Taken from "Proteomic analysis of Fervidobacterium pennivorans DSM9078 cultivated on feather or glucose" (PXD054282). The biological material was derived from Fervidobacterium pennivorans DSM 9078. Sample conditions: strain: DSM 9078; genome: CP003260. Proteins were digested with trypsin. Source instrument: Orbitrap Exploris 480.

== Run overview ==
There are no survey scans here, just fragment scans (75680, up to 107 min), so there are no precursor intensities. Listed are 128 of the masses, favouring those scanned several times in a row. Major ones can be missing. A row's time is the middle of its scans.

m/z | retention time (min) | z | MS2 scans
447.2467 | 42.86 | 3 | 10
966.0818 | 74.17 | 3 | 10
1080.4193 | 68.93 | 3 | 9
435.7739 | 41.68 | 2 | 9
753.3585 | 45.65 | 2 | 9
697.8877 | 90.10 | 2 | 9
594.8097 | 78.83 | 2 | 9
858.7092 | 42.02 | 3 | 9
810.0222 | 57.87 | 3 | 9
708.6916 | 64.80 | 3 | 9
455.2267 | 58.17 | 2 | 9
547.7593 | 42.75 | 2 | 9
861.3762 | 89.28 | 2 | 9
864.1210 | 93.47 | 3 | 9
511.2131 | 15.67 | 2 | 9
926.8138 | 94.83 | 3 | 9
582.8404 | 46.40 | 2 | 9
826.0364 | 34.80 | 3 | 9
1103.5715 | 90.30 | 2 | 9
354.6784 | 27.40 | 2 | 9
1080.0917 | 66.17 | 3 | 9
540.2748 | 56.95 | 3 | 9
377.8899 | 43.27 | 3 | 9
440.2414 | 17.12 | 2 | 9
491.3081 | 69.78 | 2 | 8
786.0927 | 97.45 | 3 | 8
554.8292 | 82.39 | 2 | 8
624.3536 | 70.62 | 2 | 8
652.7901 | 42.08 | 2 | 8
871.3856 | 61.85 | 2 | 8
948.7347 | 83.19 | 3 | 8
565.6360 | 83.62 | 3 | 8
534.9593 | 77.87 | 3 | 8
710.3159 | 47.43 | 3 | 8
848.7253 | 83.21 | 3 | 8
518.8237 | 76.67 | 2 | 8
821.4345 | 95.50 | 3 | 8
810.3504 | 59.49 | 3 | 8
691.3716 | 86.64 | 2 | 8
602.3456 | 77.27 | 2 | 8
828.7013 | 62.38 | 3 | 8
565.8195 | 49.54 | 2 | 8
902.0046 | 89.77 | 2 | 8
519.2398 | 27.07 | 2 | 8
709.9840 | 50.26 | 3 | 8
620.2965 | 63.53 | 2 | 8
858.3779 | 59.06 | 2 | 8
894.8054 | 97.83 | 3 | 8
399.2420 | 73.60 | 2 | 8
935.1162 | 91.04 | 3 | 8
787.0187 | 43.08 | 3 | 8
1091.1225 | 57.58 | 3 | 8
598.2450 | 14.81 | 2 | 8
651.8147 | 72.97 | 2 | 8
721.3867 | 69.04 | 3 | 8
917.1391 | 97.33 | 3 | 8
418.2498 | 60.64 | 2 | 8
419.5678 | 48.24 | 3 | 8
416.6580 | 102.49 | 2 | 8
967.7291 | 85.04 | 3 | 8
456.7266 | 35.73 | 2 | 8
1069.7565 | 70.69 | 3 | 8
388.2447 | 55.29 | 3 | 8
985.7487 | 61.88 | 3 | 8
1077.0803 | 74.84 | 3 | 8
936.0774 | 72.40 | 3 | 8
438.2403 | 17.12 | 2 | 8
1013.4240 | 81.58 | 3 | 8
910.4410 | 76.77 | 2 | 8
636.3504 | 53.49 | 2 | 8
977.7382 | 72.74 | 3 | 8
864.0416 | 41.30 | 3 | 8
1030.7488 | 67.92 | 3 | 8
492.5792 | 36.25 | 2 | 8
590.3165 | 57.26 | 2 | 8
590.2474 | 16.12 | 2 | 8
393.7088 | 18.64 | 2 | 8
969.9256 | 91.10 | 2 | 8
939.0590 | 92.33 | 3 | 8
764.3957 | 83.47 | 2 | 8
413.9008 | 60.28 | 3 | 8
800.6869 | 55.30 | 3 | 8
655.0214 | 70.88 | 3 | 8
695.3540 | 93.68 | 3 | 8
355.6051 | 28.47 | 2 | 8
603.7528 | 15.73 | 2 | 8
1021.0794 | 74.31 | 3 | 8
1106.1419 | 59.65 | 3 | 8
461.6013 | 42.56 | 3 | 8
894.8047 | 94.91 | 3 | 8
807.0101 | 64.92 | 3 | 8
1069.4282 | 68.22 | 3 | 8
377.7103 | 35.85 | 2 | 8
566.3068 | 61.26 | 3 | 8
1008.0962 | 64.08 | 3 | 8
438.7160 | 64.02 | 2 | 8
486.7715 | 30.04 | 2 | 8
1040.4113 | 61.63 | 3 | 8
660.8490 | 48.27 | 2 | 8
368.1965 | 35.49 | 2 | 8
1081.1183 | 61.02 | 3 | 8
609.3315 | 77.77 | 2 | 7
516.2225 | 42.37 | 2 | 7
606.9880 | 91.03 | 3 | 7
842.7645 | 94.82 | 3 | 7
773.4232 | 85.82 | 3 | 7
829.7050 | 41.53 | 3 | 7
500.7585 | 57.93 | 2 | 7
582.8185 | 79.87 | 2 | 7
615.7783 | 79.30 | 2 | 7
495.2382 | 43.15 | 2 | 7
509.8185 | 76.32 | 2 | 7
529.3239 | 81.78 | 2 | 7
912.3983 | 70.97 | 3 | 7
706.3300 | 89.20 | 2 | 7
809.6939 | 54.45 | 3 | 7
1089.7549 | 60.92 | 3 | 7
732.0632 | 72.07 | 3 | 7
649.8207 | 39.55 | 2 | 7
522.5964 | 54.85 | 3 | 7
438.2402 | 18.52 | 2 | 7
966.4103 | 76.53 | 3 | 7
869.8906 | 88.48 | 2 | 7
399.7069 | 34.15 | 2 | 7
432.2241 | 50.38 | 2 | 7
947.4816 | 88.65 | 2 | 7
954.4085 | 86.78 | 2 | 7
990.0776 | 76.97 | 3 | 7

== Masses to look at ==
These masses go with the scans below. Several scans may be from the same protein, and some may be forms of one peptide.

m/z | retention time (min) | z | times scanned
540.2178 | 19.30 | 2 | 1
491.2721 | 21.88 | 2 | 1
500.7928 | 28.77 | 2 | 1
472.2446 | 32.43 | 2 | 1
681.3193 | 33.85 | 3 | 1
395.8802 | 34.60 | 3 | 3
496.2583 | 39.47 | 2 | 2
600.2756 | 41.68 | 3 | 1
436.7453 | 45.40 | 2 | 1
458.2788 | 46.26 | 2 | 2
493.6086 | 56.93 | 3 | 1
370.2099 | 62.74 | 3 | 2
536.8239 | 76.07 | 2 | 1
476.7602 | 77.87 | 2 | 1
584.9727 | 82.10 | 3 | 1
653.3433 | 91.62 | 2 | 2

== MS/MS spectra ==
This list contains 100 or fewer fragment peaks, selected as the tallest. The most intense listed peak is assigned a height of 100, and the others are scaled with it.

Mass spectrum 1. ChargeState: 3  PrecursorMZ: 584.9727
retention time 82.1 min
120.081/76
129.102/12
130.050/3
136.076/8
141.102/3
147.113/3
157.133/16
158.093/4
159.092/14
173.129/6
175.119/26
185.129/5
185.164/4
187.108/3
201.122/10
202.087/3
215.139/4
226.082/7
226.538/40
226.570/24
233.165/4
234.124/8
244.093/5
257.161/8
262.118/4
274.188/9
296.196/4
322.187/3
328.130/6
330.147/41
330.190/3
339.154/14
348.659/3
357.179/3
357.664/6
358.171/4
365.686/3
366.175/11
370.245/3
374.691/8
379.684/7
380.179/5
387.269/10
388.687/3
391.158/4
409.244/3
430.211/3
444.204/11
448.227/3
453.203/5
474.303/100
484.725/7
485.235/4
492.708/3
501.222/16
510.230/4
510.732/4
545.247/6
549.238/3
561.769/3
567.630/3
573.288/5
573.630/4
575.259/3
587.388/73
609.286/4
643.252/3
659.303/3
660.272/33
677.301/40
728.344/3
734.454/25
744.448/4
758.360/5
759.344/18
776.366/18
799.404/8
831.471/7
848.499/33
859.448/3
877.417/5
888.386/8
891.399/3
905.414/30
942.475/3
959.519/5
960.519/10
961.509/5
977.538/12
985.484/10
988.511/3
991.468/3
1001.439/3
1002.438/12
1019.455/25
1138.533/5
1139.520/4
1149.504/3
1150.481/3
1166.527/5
Marked peaks: 175.119 = y1 +R | 274.188 = y2 +V | 387.269 = y3 +L | 474.303 = y4 +S | 587.388 = y5 +L | 734.454 = y6 +F | 848.499 = y7 +N | 977.538 = y8 +E | 448.227 = b3 +QYR | 677.301 = b5 +ND | 339.154 = b5(2+) | 776.366 = b6 +V | 388.687 = b6(2+) | 905.414 = b7 +E | 453.203 = b7(2+) | 1019.455 = b8 +N | 510.230 = b8(2+) | 1166.527 = b9 +F | 158.093 = y1-NH3 | 257.161 = y2-NH3 | 370.245 = y3-NH3 | 831.471 = y7-NH3 | 959.519 = y8-H2O | 960.519 = y8-NH3 | 545.247 = b4-NH3 | 660.272 = b5-NH3 | 330.147 = b5-H2O(2+) | 758.360 = b6-H2O | 759.344 = b6-NH3 | 379.684 = b6-H2O(2+) | 380.179 = b6-NH3(2+) | 888.386 = b7-NH3 | 444.204 = b7-H2O(2+) | 1001.439 = b8-H2O | 1002.438 = b8-NH3 | 501.222 = b8-H2O(2+) | 1149.504 = b9-NH3 | 877.417 = a7 | 1138.533 = a9 | 173.129 = internal LS-CO | 201.122 = internal LS | 226.082 = internal EN-H2O | 234.124 = internal NF-CO | 244.093 = internal EN | 262.118 = internal NF | 391.158 = internal ENF | 549.238 = internal YRND | 120.081 = imm. F | 136.076 = imm. Y | 510.732 = b8(2+) 13C
Candidate: QYRNDVENFLSLVR, probability 99%
Source protein: Iron only hydrogenase large subunit (Ferpe_0857, H9UBS8)

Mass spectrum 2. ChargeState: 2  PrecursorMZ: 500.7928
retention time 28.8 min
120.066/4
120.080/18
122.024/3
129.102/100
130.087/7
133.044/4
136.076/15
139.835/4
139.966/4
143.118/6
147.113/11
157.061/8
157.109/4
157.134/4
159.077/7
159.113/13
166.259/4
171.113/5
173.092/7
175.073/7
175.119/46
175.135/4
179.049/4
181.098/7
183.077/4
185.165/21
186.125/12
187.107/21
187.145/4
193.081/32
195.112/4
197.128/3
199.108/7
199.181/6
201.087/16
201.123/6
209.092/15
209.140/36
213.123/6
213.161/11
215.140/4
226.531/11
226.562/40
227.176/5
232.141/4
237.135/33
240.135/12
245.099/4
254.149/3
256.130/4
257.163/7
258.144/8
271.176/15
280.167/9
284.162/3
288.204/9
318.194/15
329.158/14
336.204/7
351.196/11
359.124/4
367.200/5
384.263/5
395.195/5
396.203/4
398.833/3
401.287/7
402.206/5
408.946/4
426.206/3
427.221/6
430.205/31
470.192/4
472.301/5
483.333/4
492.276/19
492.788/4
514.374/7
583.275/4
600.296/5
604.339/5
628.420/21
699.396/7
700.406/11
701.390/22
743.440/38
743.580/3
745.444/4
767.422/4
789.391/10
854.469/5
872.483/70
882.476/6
Marked peaks: 175.119 = y1 +R | 288.204 = y2 +L | 401.287 = y3 +L | 514.374 = y4 +I | 628.420 = y5 +N | 743.440 = y6 +D | 872.483 = y7 +E | 258.144 = b2 +KE | 600.296 = b5 +DNI | 157.109 = y1-H2O | 271.176 = y2-NH3 | 384.263 = y3-NH3 | 854.469 = y7-H2O | 240.135 = b2-H2O | 470.192 = b4-NH3 | 583.275 = b5-NH3 | 492.276 = precursor-NH3(2+)
Candidate: KEDNILLR, probability 99%
Source protein: Iron only hydrogenase large subunit (Ferpe_0857, H9UBS8)

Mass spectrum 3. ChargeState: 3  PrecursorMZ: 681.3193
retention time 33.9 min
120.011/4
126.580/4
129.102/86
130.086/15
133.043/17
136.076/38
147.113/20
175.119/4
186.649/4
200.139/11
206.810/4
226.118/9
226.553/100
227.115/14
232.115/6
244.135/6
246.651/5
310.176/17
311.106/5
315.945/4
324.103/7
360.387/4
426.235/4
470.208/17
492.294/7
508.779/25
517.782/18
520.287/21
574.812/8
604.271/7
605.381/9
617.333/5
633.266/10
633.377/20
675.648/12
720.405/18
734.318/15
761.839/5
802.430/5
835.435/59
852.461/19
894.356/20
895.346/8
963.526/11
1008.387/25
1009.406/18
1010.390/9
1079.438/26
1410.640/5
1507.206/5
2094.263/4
Marked peaks: 147.113 = y1 +K | 310.176 = y2 +Y | 470.208 = y3 +C[+57.0215] | 633.266 = y4 +Y | 734.318 = y5 +T | 894.356 = y6 +C[+57.0215] | 1008.387 = y7 +N | 1079.438 = y8 +A | 604.271 = y9(2+) +K | 761.839 = y12(2+) +LSD | 520.287 = b4 | 633.377 = b5 +L | 720.405 = b6 +S | 835.435 = b7 +D | 963.526 = b8 +K | 517.782 = b9(2+) +A | 574.812 = b10(2+) +N | 129.102 = y1-H2O | 130.086 = y1-NH3 | 227.115 = b2-NH3 | 508.779 = b9-H2O(2+) | 492.294 = a4 | 605.381 = a5 | 675.648 = precursor-NH3(3+) | 200.139 = internal KA | 324.103 = internal YC[+57.0215] | 133.043 = imm. C(cam) | 136.076 = imm. Y
Candidate: SRYILSDKANC[+57.0215]TYC[+57.0215]YK, probability 99%
Source protein: Iron only hydrogenase large subunit (Ferpe_0857, H9UBS8)

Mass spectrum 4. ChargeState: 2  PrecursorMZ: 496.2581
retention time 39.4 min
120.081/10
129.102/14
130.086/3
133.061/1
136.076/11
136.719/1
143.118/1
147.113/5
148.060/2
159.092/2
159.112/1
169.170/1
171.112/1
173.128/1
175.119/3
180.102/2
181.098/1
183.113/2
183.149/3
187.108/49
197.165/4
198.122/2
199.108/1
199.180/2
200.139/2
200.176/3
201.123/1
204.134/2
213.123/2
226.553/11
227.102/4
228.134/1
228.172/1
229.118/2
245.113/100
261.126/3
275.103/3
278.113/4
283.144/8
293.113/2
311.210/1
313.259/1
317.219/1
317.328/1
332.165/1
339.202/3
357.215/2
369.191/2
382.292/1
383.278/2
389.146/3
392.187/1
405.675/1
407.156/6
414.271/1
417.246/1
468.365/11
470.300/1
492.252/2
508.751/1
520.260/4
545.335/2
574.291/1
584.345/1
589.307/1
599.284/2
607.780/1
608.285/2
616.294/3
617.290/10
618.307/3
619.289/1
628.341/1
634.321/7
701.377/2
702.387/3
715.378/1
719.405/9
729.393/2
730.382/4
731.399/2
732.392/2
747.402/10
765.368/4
Marked peaks: 148.060 = y1 +E | 245.113 = y2 +P | 228.172 = b2 +KV | 357.215 = b3 +E | 634.321 = b5 +YN | 747.402 = b6 +I | 227.102 = y2-H2O | 339.202 = b3-H2O | 617.290 = b5-NH3 | 729.393 = b6-H2O | 730.382 = b6-NH3 | 200.176 = a2 | 719.405 = a6 | 200.139 = internal NI-CO | 201.123 = internal VE-CO | 228.134 = internal NI | 229.118 = internal VE | 275.103 = internal EY-H2O | 278.113 = internal YN | 293.113 = internal EY | 389.146 = internal EYN-H2O | 407.156 = internal EYN | 136.076 = imm. Y
Candidate: KVEYNIPE, probability 95%
Source protein: Iron only hydrogenase large subunit (Ferpe_0857, H9UBS8)

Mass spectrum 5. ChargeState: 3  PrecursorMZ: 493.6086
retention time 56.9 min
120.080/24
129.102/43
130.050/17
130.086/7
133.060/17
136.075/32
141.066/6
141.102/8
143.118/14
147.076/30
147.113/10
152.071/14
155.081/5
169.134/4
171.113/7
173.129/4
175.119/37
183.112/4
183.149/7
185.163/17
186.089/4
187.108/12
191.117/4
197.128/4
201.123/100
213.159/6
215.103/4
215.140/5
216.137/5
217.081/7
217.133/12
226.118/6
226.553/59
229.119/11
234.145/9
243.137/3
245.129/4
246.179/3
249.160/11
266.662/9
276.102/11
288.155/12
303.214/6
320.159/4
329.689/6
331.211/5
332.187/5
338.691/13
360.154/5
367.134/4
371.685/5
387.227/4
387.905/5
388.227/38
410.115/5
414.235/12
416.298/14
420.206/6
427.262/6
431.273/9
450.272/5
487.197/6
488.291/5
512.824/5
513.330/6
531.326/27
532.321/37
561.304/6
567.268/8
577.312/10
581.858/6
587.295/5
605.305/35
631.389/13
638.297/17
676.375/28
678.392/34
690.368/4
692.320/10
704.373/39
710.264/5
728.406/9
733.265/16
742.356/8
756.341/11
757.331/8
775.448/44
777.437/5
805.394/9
Marked peaks: 175.119 = y1 +R | 303.214 = y2 +K | 416.298 = y3 +L | 531.326 = y4 +D | 678.392 = y5 +F | 775.448 = y6 +P | 388.227 = y6(2+) | 215.103 = b2 +VD | 605.305 = b5 +RFS | 704.373 = b6 +V | 587.295 = b5-H2O | 187.108 = a2 | 577.312 = a5 | 676.375 = a6 | 360.154 = internal PFD | 120.080 = imm. F
Candidate: VDRFSVPFDLKR, probability 99%
Source protein: Iron only hydrogenase large subunit (Ferpe_0857, H9UBS8)

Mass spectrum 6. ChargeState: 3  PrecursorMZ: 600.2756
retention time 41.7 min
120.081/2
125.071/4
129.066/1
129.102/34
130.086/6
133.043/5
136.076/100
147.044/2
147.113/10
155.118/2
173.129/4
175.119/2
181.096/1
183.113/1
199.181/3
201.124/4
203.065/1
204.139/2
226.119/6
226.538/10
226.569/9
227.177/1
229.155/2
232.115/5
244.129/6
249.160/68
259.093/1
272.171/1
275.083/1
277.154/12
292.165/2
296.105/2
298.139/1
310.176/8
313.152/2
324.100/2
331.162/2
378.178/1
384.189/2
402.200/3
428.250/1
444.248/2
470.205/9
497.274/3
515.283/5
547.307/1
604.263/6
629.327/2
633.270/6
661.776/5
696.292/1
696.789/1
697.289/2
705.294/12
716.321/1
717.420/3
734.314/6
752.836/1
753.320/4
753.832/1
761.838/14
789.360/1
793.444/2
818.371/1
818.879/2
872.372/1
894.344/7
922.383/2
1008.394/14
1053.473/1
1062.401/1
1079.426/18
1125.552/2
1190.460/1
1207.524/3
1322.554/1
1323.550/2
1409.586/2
Against scan 3, the neutral mass is about 243.13 Da lighter. Recurring here: that scan's y3, y4, y5, y6, y7, y8, y9(2+) and y12(2+). Shifted by that mass: scan 3's b4 to 277.154 (b2 here).
Marked peaks: 147.113 = y1 +K | 310.176 = y2 +Y | 470.205 = y3 +C[+57.0215] | 633.270 = y4 +Y | 734.314 = y5 +T | 894.344 = y6 +C[+57.0215] | 1008.394 = y7 +N | 1079.426 = y8 +A | 1207.524 = y9 +K | 604.263 = y9(2+) | 1322.554 = y10 +D | 661.776 = y10(2+) | 1409.586 = y11 +S | 705.294 = y11(2+) | 761.838 = y12(2+) +L | 818.371 = y13(2+) +I | 277.154 = b2 +YI | 129.102 = y1-H2O | 130.086 = y1-NH3 | 292.165 = y2-H2O | 1062.401 = y8-NH3 | 696.292 = y11-H2O(2+) | 696.789 = y11-NH3(2+) | 752.836 = y12-H2O(2+) | 753.320 = y12-NH3(2+) | 249.160 = a2 | 173.129 = internal LS-CO | 183.113 = internal LS-H2O | 199.181 = internal IL-CO | 201.124 = internal LS | 203.065 = internal SD | 227.177 = internal IL | 244.129 = internal DK | 275.083 = internal NC[+57.0215] | 296.105 = internal YC[+57.0215]-CO | 313.152 = internal SDK-H2O | 324.100 = internal YC[+57.0215] | 331.162 = internal SDK | 402.200 = internal SDKA | 444.248 = internal LSDK | 133.043 = imm. C(cam) | 136.076 = imm. Y | 697.289 = y11-NH3(2+) 13C | 1323.550 = y10 13C
Candidate: YILSDKANC[+57.0215]TYC[+57.0215]YK, probability 99%
Source protein: Iron only hydrogenase large subunit (Ferpe_0857, H9UBS8)

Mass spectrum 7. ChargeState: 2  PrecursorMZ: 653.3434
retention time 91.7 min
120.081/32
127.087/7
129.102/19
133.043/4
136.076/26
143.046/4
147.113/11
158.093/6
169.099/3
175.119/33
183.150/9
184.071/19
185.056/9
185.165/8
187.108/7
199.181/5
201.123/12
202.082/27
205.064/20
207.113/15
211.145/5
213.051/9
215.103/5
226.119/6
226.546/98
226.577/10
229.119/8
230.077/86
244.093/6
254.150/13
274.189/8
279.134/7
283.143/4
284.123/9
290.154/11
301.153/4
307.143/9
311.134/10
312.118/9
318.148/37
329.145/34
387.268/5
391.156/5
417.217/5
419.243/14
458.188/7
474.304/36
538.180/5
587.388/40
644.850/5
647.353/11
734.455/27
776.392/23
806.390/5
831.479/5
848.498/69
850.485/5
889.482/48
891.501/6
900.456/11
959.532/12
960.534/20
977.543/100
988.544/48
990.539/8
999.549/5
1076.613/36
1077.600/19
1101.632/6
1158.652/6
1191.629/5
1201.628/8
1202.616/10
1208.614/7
Against scan 1, this peptide measures about 447.22 Da lighter. The peaks in common include that scan's y1, y2, y3, y4, y5, y6, y7 and y8. Shifted by that mass: scan 1's b5 to 230.077 (b2 here), b6 to 329.145 (b3 here), b7 to 458.188 (b4 here).
Marked peaks: 175.119 = y1 +R | 274.189 = y2 +V | 387.268 = y3 +L | 474.304 = y4 +S | 587.388 = y5 +L | 734.455 = y6 +F | 848.498 = y7 +N | 977.543 = y8 +E | 1076.613 = y9 +V | 1191.629 = y10 +D | 230.077 = b2 +ND | 329.145 = b3 +V | 458.188 = b4 +E | 158.093 = y1-NH3 | 831.479 = y7-NH3 | 959.532 = y8-H2O | 213.051 = b2-NH3 | 311.134 = b3-H2O | 312.118 = b3-NH3 | 202.082 = a2 | 301.153 = a3 | 187.108 = internal DV-CO | 201.123 = internal LS | 215.103 = internal DV | 229.119 = internal VE | 244.093 = internal EN | 120.081 = imm. F
Candidate: NDVENFLSLVR, probability 99%
Source protein: Iron only hydrogenase large subunit (Ferpe_0857, H9UBS8)

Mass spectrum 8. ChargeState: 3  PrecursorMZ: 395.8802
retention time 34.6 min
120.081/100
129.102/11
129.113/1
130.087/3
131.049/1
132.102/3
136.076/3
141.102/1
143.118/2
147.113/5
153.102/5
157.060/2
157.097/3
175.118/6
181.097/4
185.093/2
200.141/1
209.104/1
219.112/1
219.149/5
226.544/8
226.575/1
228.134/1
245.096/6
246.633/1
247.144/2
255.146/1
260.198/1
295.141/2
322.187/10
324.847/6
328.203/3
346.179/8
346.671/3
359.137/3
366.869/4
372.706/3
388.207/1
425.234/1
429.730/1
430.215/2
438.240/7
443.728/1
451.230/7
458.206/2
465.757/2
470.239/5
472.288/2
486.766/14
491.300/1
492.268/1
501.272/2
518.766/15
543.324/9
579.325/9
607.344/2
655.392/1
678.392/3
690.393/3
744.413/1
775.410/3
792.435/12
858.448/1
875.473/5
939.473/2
Marked peaks: 147.113 = y1 +K | 260.198 = y2 +L | 607.344 = y5 +AEF | 744.413 = y6 +H | 372.706 = y6(2+) | 465.757 = y8(2+) +SV | 501.272 = y9(2+) +A | 366.869 = y10(3+) +P | 185.093 = b2 +SP | 129.102 = y1-H2O | 130.087 = y1-NH3 | 492.268 = y9-H2O(2+) | 157.097 = a2 | 228.134 = a3 | 120.081 = imm. F
Candidate: SPASVHAEFLK, probability 99%
Source protein: Iron only hydrogenase large subunit (Ferpe_0857, H9UBS8)
Probably mixed in: FPM[+15.9949]NVKEFR (3+), giving 175.118 = y1 | 322.187 = y2 | 451.230 = y3 | 579.325 = y4 | 678.392 = y5 | 792.435 = y6 | 939.473 = y7

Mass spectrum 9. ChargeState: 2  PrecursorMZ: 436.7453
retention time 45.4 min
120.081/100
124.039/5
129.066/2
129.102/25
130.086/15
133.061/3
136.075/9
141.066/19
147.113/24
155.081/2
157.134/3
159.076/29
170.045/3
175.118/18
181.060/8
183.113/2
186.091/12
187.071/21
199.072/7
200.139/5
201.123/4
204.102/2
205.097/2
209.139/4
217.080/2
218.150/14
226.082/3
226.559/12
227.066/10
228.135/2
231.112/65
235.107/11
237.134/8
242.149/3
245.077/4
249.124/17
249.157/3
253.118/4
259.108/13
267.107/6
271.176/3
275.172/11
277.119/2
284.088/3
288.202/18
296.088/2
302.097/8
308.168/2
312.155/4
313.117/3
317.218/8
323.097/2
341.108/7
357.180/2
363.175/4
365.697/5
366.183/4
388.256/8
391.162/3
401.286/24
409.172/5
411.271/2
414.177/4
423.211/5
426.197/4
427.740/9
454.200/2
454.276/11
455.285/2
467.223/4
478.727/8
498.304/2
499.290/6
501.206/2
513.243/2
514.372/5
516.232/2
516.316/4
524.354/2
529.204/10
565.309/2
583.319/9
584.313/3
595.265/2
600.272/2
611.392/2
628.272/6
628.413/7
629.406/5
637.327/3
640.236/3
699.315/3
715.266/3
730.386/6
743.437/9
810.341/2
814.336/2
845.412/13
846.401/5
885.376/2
Against scan 2, the neutral mass is about 128.10 Da lighter. Recurring here: scan 2's y1, y2, y3, y4, y5 and y6.
Marked peaks: 175.118 = y1 +R | 288.202 = y2 +L | 401.286 = y3 +L | 514.372 = y4 +I | 628.413 = y5 +N | 743.437 = y6 +D | 245.077 = b2 +ED | 271.176 = y2-NH3 | 611.392 = y5-NH3 | 227.066 = b2-H2O | 341.108 = b3-H2O | 217.080 = a2 | 427.740 = precursor-H2O(2+)
Candidate: EDNILLR, probability 90%
Source protein: Iron only hydrogenase large subunit (Ferpe_0857, H9UBS8)
Probably mixed in: EFGEDFEHVAK (3+), giving 147.113 = y1 | 218.150 = y2 | 277.119 = b2 | 317.218 = y3 | 454.276 = y4 | 583.319 = y5 | 730.386 = y6 | 845.412 = y7

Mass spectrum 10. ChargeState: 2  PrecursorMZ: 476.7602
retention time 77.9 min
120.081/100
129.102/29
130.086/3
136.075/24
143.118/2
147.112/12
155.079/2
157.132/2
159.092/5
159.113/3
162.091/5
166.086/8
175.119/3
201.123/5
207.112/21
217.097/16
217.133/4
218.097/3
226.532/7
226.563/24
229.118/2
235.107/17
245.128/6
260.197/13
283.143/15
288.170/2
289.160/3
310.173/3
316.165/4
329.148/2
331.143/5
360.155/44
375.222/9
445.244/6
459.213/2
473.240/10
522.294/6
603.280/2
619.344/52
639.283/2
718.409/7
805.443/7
Marked peaks: 147.112 = y1 +K | 260.197 = y2 +L | 375.222 = y3 +D | 522.294 = y4 +F | 619.344 = y5 +P | 310.173 = y5(2+) | 718.409 = y6 +V | 805.443 = y7 +S | 235.107 = b2 +FS | 129.102 = y1-H2O | 130.086 = y1-NH3 | 217.097 = b2-H2O | 316.165 = b3-H2O | 207.112 = a2 | 201.123 = internal DL-CO | 217.133 = internal PF-CO | 229.118 = internal DL | 245.128 = internal PF | 360.155 = internal PFD | 473.240 = internal PFDL | 120.081 = imm. F
Candidate: FSVPFDLK, probability 99%
Source protein: Iron only hydrogenase large subunit (Ferpe_0857, H9UBS8)

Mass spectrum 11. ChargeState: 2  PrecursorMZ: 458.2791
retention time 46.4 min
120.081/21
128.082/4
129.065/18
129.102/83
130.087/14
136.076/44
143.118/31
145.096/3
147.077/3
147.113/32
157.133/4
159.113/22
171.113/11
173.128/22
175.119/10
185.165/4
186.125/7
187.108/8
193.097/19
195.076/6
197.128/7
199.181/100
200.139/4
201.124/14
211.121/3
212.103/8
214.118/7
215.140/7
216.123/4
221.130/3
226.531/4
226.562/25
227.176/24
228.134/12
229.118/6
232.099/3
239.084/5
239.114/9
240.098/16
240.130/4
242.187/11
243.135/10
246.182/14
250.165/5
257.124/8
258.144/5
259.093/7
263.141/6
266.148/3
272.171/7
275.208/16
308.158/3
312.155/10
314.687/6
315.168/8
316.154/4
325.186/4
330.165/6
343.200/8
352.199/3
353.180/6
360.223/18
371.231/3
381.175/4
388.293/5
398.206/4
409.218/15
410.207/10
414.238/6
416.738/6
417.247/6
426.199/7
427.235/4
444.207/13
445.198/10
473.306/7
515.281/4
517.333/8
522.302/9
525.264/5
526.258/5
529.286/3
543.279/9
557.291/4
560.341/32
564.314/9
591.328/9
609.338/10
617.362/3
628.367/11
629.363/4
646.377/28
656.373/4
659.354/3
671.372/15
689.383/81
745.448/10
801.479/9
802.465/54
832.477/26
Marked peaks: 147.113 = y1 +K | 246.182 = y2 +V | 360.223 = y3 +N | 473.306 = y4 +L | 560.341 = y5 +S | 689.383 = y6 +E | 802.465 = y7 +L | 227.176 = b2 +IL | 129.102 = y1-H2O | 130.087 = y1-NH3 | 343.200 = y3-NH3 | 671.372 = y6-H2O | 199.181 = a2 | 312.155 = internal LES-H2O | 315.168 = internal SLN | 330.165 = internal LES | 444.207 = internal ESLN
Candidate: ILESLNVK, probability 99%
Source protein: Iron only hydrogenase large subunit (Ferpe_0857, H9UBS8)

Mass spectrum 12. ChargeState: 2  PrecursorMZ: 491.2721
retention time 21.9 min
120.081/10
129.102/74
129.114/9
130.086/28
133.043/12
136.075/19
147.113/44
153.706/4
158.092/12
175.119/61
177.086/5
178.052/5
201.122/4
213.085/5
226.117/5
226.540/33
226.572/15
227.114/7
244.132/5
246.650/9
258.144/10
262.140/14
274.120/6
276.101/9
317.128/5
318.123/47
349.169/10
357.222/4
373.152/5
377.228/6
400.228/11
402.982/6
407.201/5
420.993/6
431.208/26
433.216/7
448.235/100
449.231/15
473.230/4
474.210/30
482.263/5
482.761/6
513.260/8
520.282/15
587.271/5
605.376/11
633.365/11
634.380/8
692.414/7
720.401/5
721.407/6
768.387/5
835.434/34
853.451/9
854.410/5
Against scan 3, the neutral mass is about 1060.41 Da lighter. Shared peaks include that scan's b4, b5, b6, b7 and y1.
Marked peaks: 147.113 = y1 +K | 262.140 = y2 +D | 349.169 = y3 +S | 407.201 = b3 +SRY | 520.282 = b4 +I | 633.365 = b5 +L | 720.401 = b6 +S | 835.434 = b7 +D | 129.102 = y1-H2O | 130.086 = y1-NH3 | 244.132 = y2-H2O | 227.114 = b2-NH3 | 605.376 = a5 | 482.263 = precursor-H2O(2+) | 482.761 = precursor-NH3(2+) | 129.114 = imm. R | 136.075 = imm. Y
Candidate: SRYILSDK, probability 98%
Source protein: Iron only hydrogenase large subunit (Ferpe_0857, H9UBS8)

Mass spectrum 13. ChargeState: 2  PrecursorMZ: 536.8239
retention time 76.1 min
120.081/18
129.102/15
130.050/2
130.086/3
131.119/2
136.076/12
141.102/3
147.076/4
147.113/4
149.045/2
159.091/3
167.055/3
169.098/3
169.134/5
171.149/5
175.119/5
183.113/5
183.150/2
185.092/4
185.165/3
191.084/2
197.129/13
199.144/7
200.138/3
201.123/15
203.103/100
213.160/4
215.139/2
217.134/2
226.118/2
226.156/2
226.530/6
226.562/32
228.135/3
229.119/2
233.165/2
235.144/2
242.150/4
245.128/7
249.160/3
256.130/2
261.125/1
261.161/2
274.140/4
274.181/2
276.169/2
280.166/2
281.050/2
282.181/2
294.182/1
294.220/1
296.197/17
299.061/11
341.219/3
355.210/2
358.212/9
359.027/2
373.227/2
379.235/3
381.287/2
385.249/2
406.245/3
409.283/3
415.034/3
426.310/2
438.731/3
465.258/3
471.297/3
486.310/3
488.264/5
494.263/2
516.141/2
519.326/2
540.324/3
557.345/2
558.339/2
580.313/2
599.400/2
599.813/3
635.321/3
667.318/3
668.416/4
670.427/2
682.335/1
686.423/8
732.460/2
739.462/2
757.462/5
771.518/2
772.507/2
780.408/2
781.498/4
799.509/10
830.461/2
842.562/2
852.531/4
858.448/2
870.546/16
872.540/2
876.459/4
Marked peaks: 203.103 = y2 +PS | 274.140 = y3 +A | 226.156 = b2 +KP | 373.227 = b3 +F | 486.310 = b4 +I | 599.400 = b5 +L | 686.423 = b6 +S | 799.509 = b7 +I | 870.546 = b8 +A | 185.092 = y2-H2O | 256.130 = y3-H2O | 355.210 = b3-H2O | 668.416 = b6-H2O | 781.498 = b7-H2O | 852.531 = b8-H2O | 771.518 = a7 | 282.181 = internal IAP | 358.212 = internal PFI | 471.297 = internal PFIL | 120.081 = imm. F
Candidate: KPFILSIAPS, probability 99%
Source protein: Iron only hydrogenase large subunit (Ferpe_0857, H9UBS8)

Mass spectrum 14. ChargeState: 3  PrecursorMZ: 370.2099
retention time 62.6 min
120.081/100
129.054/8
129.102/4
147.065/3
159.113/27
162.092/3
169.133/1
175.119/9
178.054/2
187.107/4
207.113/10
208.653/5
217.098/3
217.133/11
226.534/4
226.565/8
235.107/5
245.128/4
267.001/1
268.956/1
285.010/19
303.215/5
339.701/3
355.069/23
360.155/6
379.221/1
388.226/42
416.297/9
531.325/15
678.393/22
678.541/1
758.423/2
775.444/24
Compared with scan 10, the neutral mass is about 156.10 Da heavier. The peaks in common include that scan's b2. Moved by the same mass: that scan's y1 to 303.215 (y2 here), y2 to 416.297 (y3 here), y3 to 531.325 (y4 here), y4 to 678.393 (y5 here), y5 to 775.444 (y6 here).
Marked peaks: 175.119 = y1 +R | 303.215 = y2 +K | 416.297 = y3 +L | 208.653 = y3(2+) | 531.325 = y4 +D | 678.393 = y5 +F | 339.701 = y5(2+) | 775.444 = y6 +P | 388.226 = y6(2+) | 235.107 = b2 +FS | 758.423 = y6-NH3 | 379.221 = y6-H2O(2+) | 217.098 = b2-H2O | 207.113 = a2 | 159.113 = internal SV-CO | 187.107 = internal SV | 217.133 = internal PF-CO | 245.128 = internal PF | 360.155 = internal PFD | 120.081 = imm. F
Candidate: FSVPFDLKR, probability 99%
Source protein: Iron only hydrogenase large subunit (Ferpe_0857, H9UBS8)

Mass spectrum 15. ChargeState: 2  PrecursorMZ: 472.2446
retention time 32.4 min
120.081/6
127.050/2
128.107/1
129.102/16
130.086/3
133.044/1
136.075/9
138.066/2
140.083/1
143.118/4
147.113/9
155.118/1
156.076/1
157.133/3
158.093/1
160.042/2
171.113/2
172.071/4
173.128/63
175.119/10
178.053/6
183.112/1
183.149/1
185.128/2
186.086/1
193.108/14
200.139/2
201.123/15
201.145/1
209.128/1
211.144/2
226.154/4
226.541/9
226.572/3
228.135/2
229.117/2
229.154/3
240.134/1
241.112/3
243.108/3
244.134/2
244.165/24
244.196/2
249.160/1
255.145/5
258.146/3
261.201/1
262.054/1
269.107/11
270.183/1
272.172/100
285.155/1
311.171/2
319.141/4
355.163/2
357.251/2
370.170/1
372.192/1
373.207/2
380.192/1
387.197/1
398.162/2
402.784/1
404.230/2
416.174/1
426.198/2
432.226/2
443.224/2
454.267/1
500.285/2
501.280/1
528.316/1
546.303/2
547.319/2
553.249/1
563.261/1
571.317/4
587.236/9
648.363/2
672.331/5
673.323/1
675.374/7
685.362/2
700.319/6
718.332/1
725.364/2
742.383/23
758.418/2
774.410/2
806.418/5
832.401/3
Marked peaks: 147.113 = y1 +K | 244.165 = y2 +P | 357.251 = y3 +L | 528.316 = y5 +GN | 675.374 = y6 +F | 806.418 = y7 +M | 269.107 = b2 +HM | 416.174 = b3 +F | 587.236 = b5 +GN | 700.319 = b6 +L | 129.102 = y1-H2O | 130.086 = y1-NH3 | 226.154 = y2-H2O | 454.267 = y4-NH3 | 398.162 = b3-H2O | 241.112 = a2 | 672.331 = a6 | 120.081 = imm. F
Candidate: HMFGNLPK, probability 99%
Source protein: Iron only hydrogenase large subunit (Ferpe_0857, H9UBS8)
Probably mixed in: SLGNAIDPR (2+), giving 175.119 = y1 | 201.123 = b2 | 258.146 = b3 | 272.172 = y2 | 387.197 = y3 | 443.224 = b5 | 500.285 = y4 | 571.317 = y5 | 685.362 = y6 | 742.383 = y7

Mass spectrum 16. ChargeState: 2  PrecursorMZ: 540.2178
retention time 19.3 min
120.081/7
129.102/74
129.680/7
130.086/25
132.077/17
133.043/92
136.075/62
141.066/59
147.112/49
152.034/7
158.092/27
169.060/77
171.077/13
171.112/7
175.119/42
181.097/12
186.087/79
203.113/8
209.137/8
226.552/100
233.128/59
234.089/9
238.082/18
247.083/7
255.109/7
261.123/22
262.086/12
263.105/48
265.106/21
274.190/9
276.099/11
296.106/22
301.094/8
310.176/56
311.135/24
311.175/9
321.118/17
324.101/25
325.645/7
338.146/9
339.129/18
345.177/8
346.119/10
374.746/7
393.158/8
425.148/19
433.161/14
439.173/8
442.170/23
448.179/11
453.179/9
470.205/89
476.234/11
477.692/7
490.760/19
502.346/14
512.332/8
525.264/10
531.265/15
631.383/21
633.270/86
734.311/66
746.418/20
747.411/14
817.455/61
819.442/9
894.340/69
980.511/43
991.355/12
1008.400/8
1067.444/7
Relative to scan 6, the neutral mass is about 719.38 Da lighter. Shared peaks include that scan's y1, y2, y3, y4, y5, y6 and y7.
Marked peaks: 147.112 = y1 +K | 310.176 = y2 +Y | 470.205 = y3 +C[+57.0215] | 633.270 = y4 +Y | 734.311 = y5 +T | 894.340 = y6 +C[+57.0215] | 1008.400 = y7 +N | 186.087 = b2 +AN | 346.119 = b3 +C[+57.0215] | 129.102 = y1-H2O | 130.086 = y1-NH3 | 453.179 = y3-NH3 | 991.355 = y7-NH3 | 169.060 = b2-NH3 | 158.092 = a2 | 425.148 = internal C[+57.0215]TY | 133.043 = imm. C(cam) | 136.075 = imm. Y
Candidate: ANC[+57.0215]TYC[+57.0215]YK, probability 99%
Source protein: Iron only hydrogenase large subunit (Ferpe_0857, H9UBS8)

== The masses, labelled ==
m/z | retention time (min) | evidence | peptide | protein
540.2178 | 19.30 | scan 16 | ANC[+57.0215]TYC[+57.0215]YK | Iron only hydrogenase large subunit (H9UBS8)
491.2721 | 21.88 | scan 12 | SRYILSDK | Iron only hydrogenase large subunit (H9UBS8)
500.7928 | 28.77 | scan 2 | KEDNILLR | Iron only hydrogenase large subunit (H9UBS8)
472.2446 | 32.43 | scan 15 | HMFGNLPK | Iron only hydrogenase large subunit (H9UBS8)
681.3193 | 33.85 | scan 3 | SRYILSDKANC[+57.0215]TYC[+57.0215]YK | Iron only hydrogenase large subunit (H9UBS8)
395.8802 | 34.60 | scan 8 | SPASVHAEFLK | Iron only hydrogenase large subunit (H9UBS8)
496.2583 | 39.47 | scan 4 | KVEYNIPE | Iron only hydrogenase large subunit (H9UBS8)
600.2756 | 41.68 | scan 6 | YILSDKANC[+57.0215]TYC[+57.0215]YK | Iron only hydrogenase large subunit (H9UBS8)
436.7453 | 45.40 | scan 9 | EDNILLR | Iron only hydrogenase large subunit (H9UBS8)
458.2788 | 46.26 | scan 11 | ILESLNVK | Iron only hydrogenase large subunit (H9UBS8)
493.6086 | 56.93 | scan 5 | VDRFSVPFDLKR | Iron only hydrogenase large subunit (H9UBS8)
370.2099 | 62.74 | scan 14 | FSVPFDLKR | Iron only hydrogenase large subunit (H9UBS8)
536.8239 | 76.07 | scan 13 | KPFILSIAPS | Iron only hydrogenase large subunit (H9UBS8)
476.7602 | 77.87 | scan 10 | FSVPFDLK | Iron only hydrogenase large subunit (H9UBS8)
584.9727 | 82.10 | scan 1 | QYRNDVENFLSLVR | Iron only hydrogenase large subunit (H9UBS8)
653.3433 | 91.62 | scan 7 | NDVENFLSLVR | Iron only hydrogenase large subunit (H9UBS8)

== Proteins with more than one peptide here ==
- Scans 1, 2, 3, 4, 5, 6, 7, 8, 9, 10, 11, 12, 13, 14, 15 and 16: 16 peptides of Iron only hydrogenase large subunit (Ferpe_0857, H9UBS8). These scans cover residues 17-32, 72-95, 171-189, 318-325, 335-342, 344-355 and 361-368 of its 574 residues.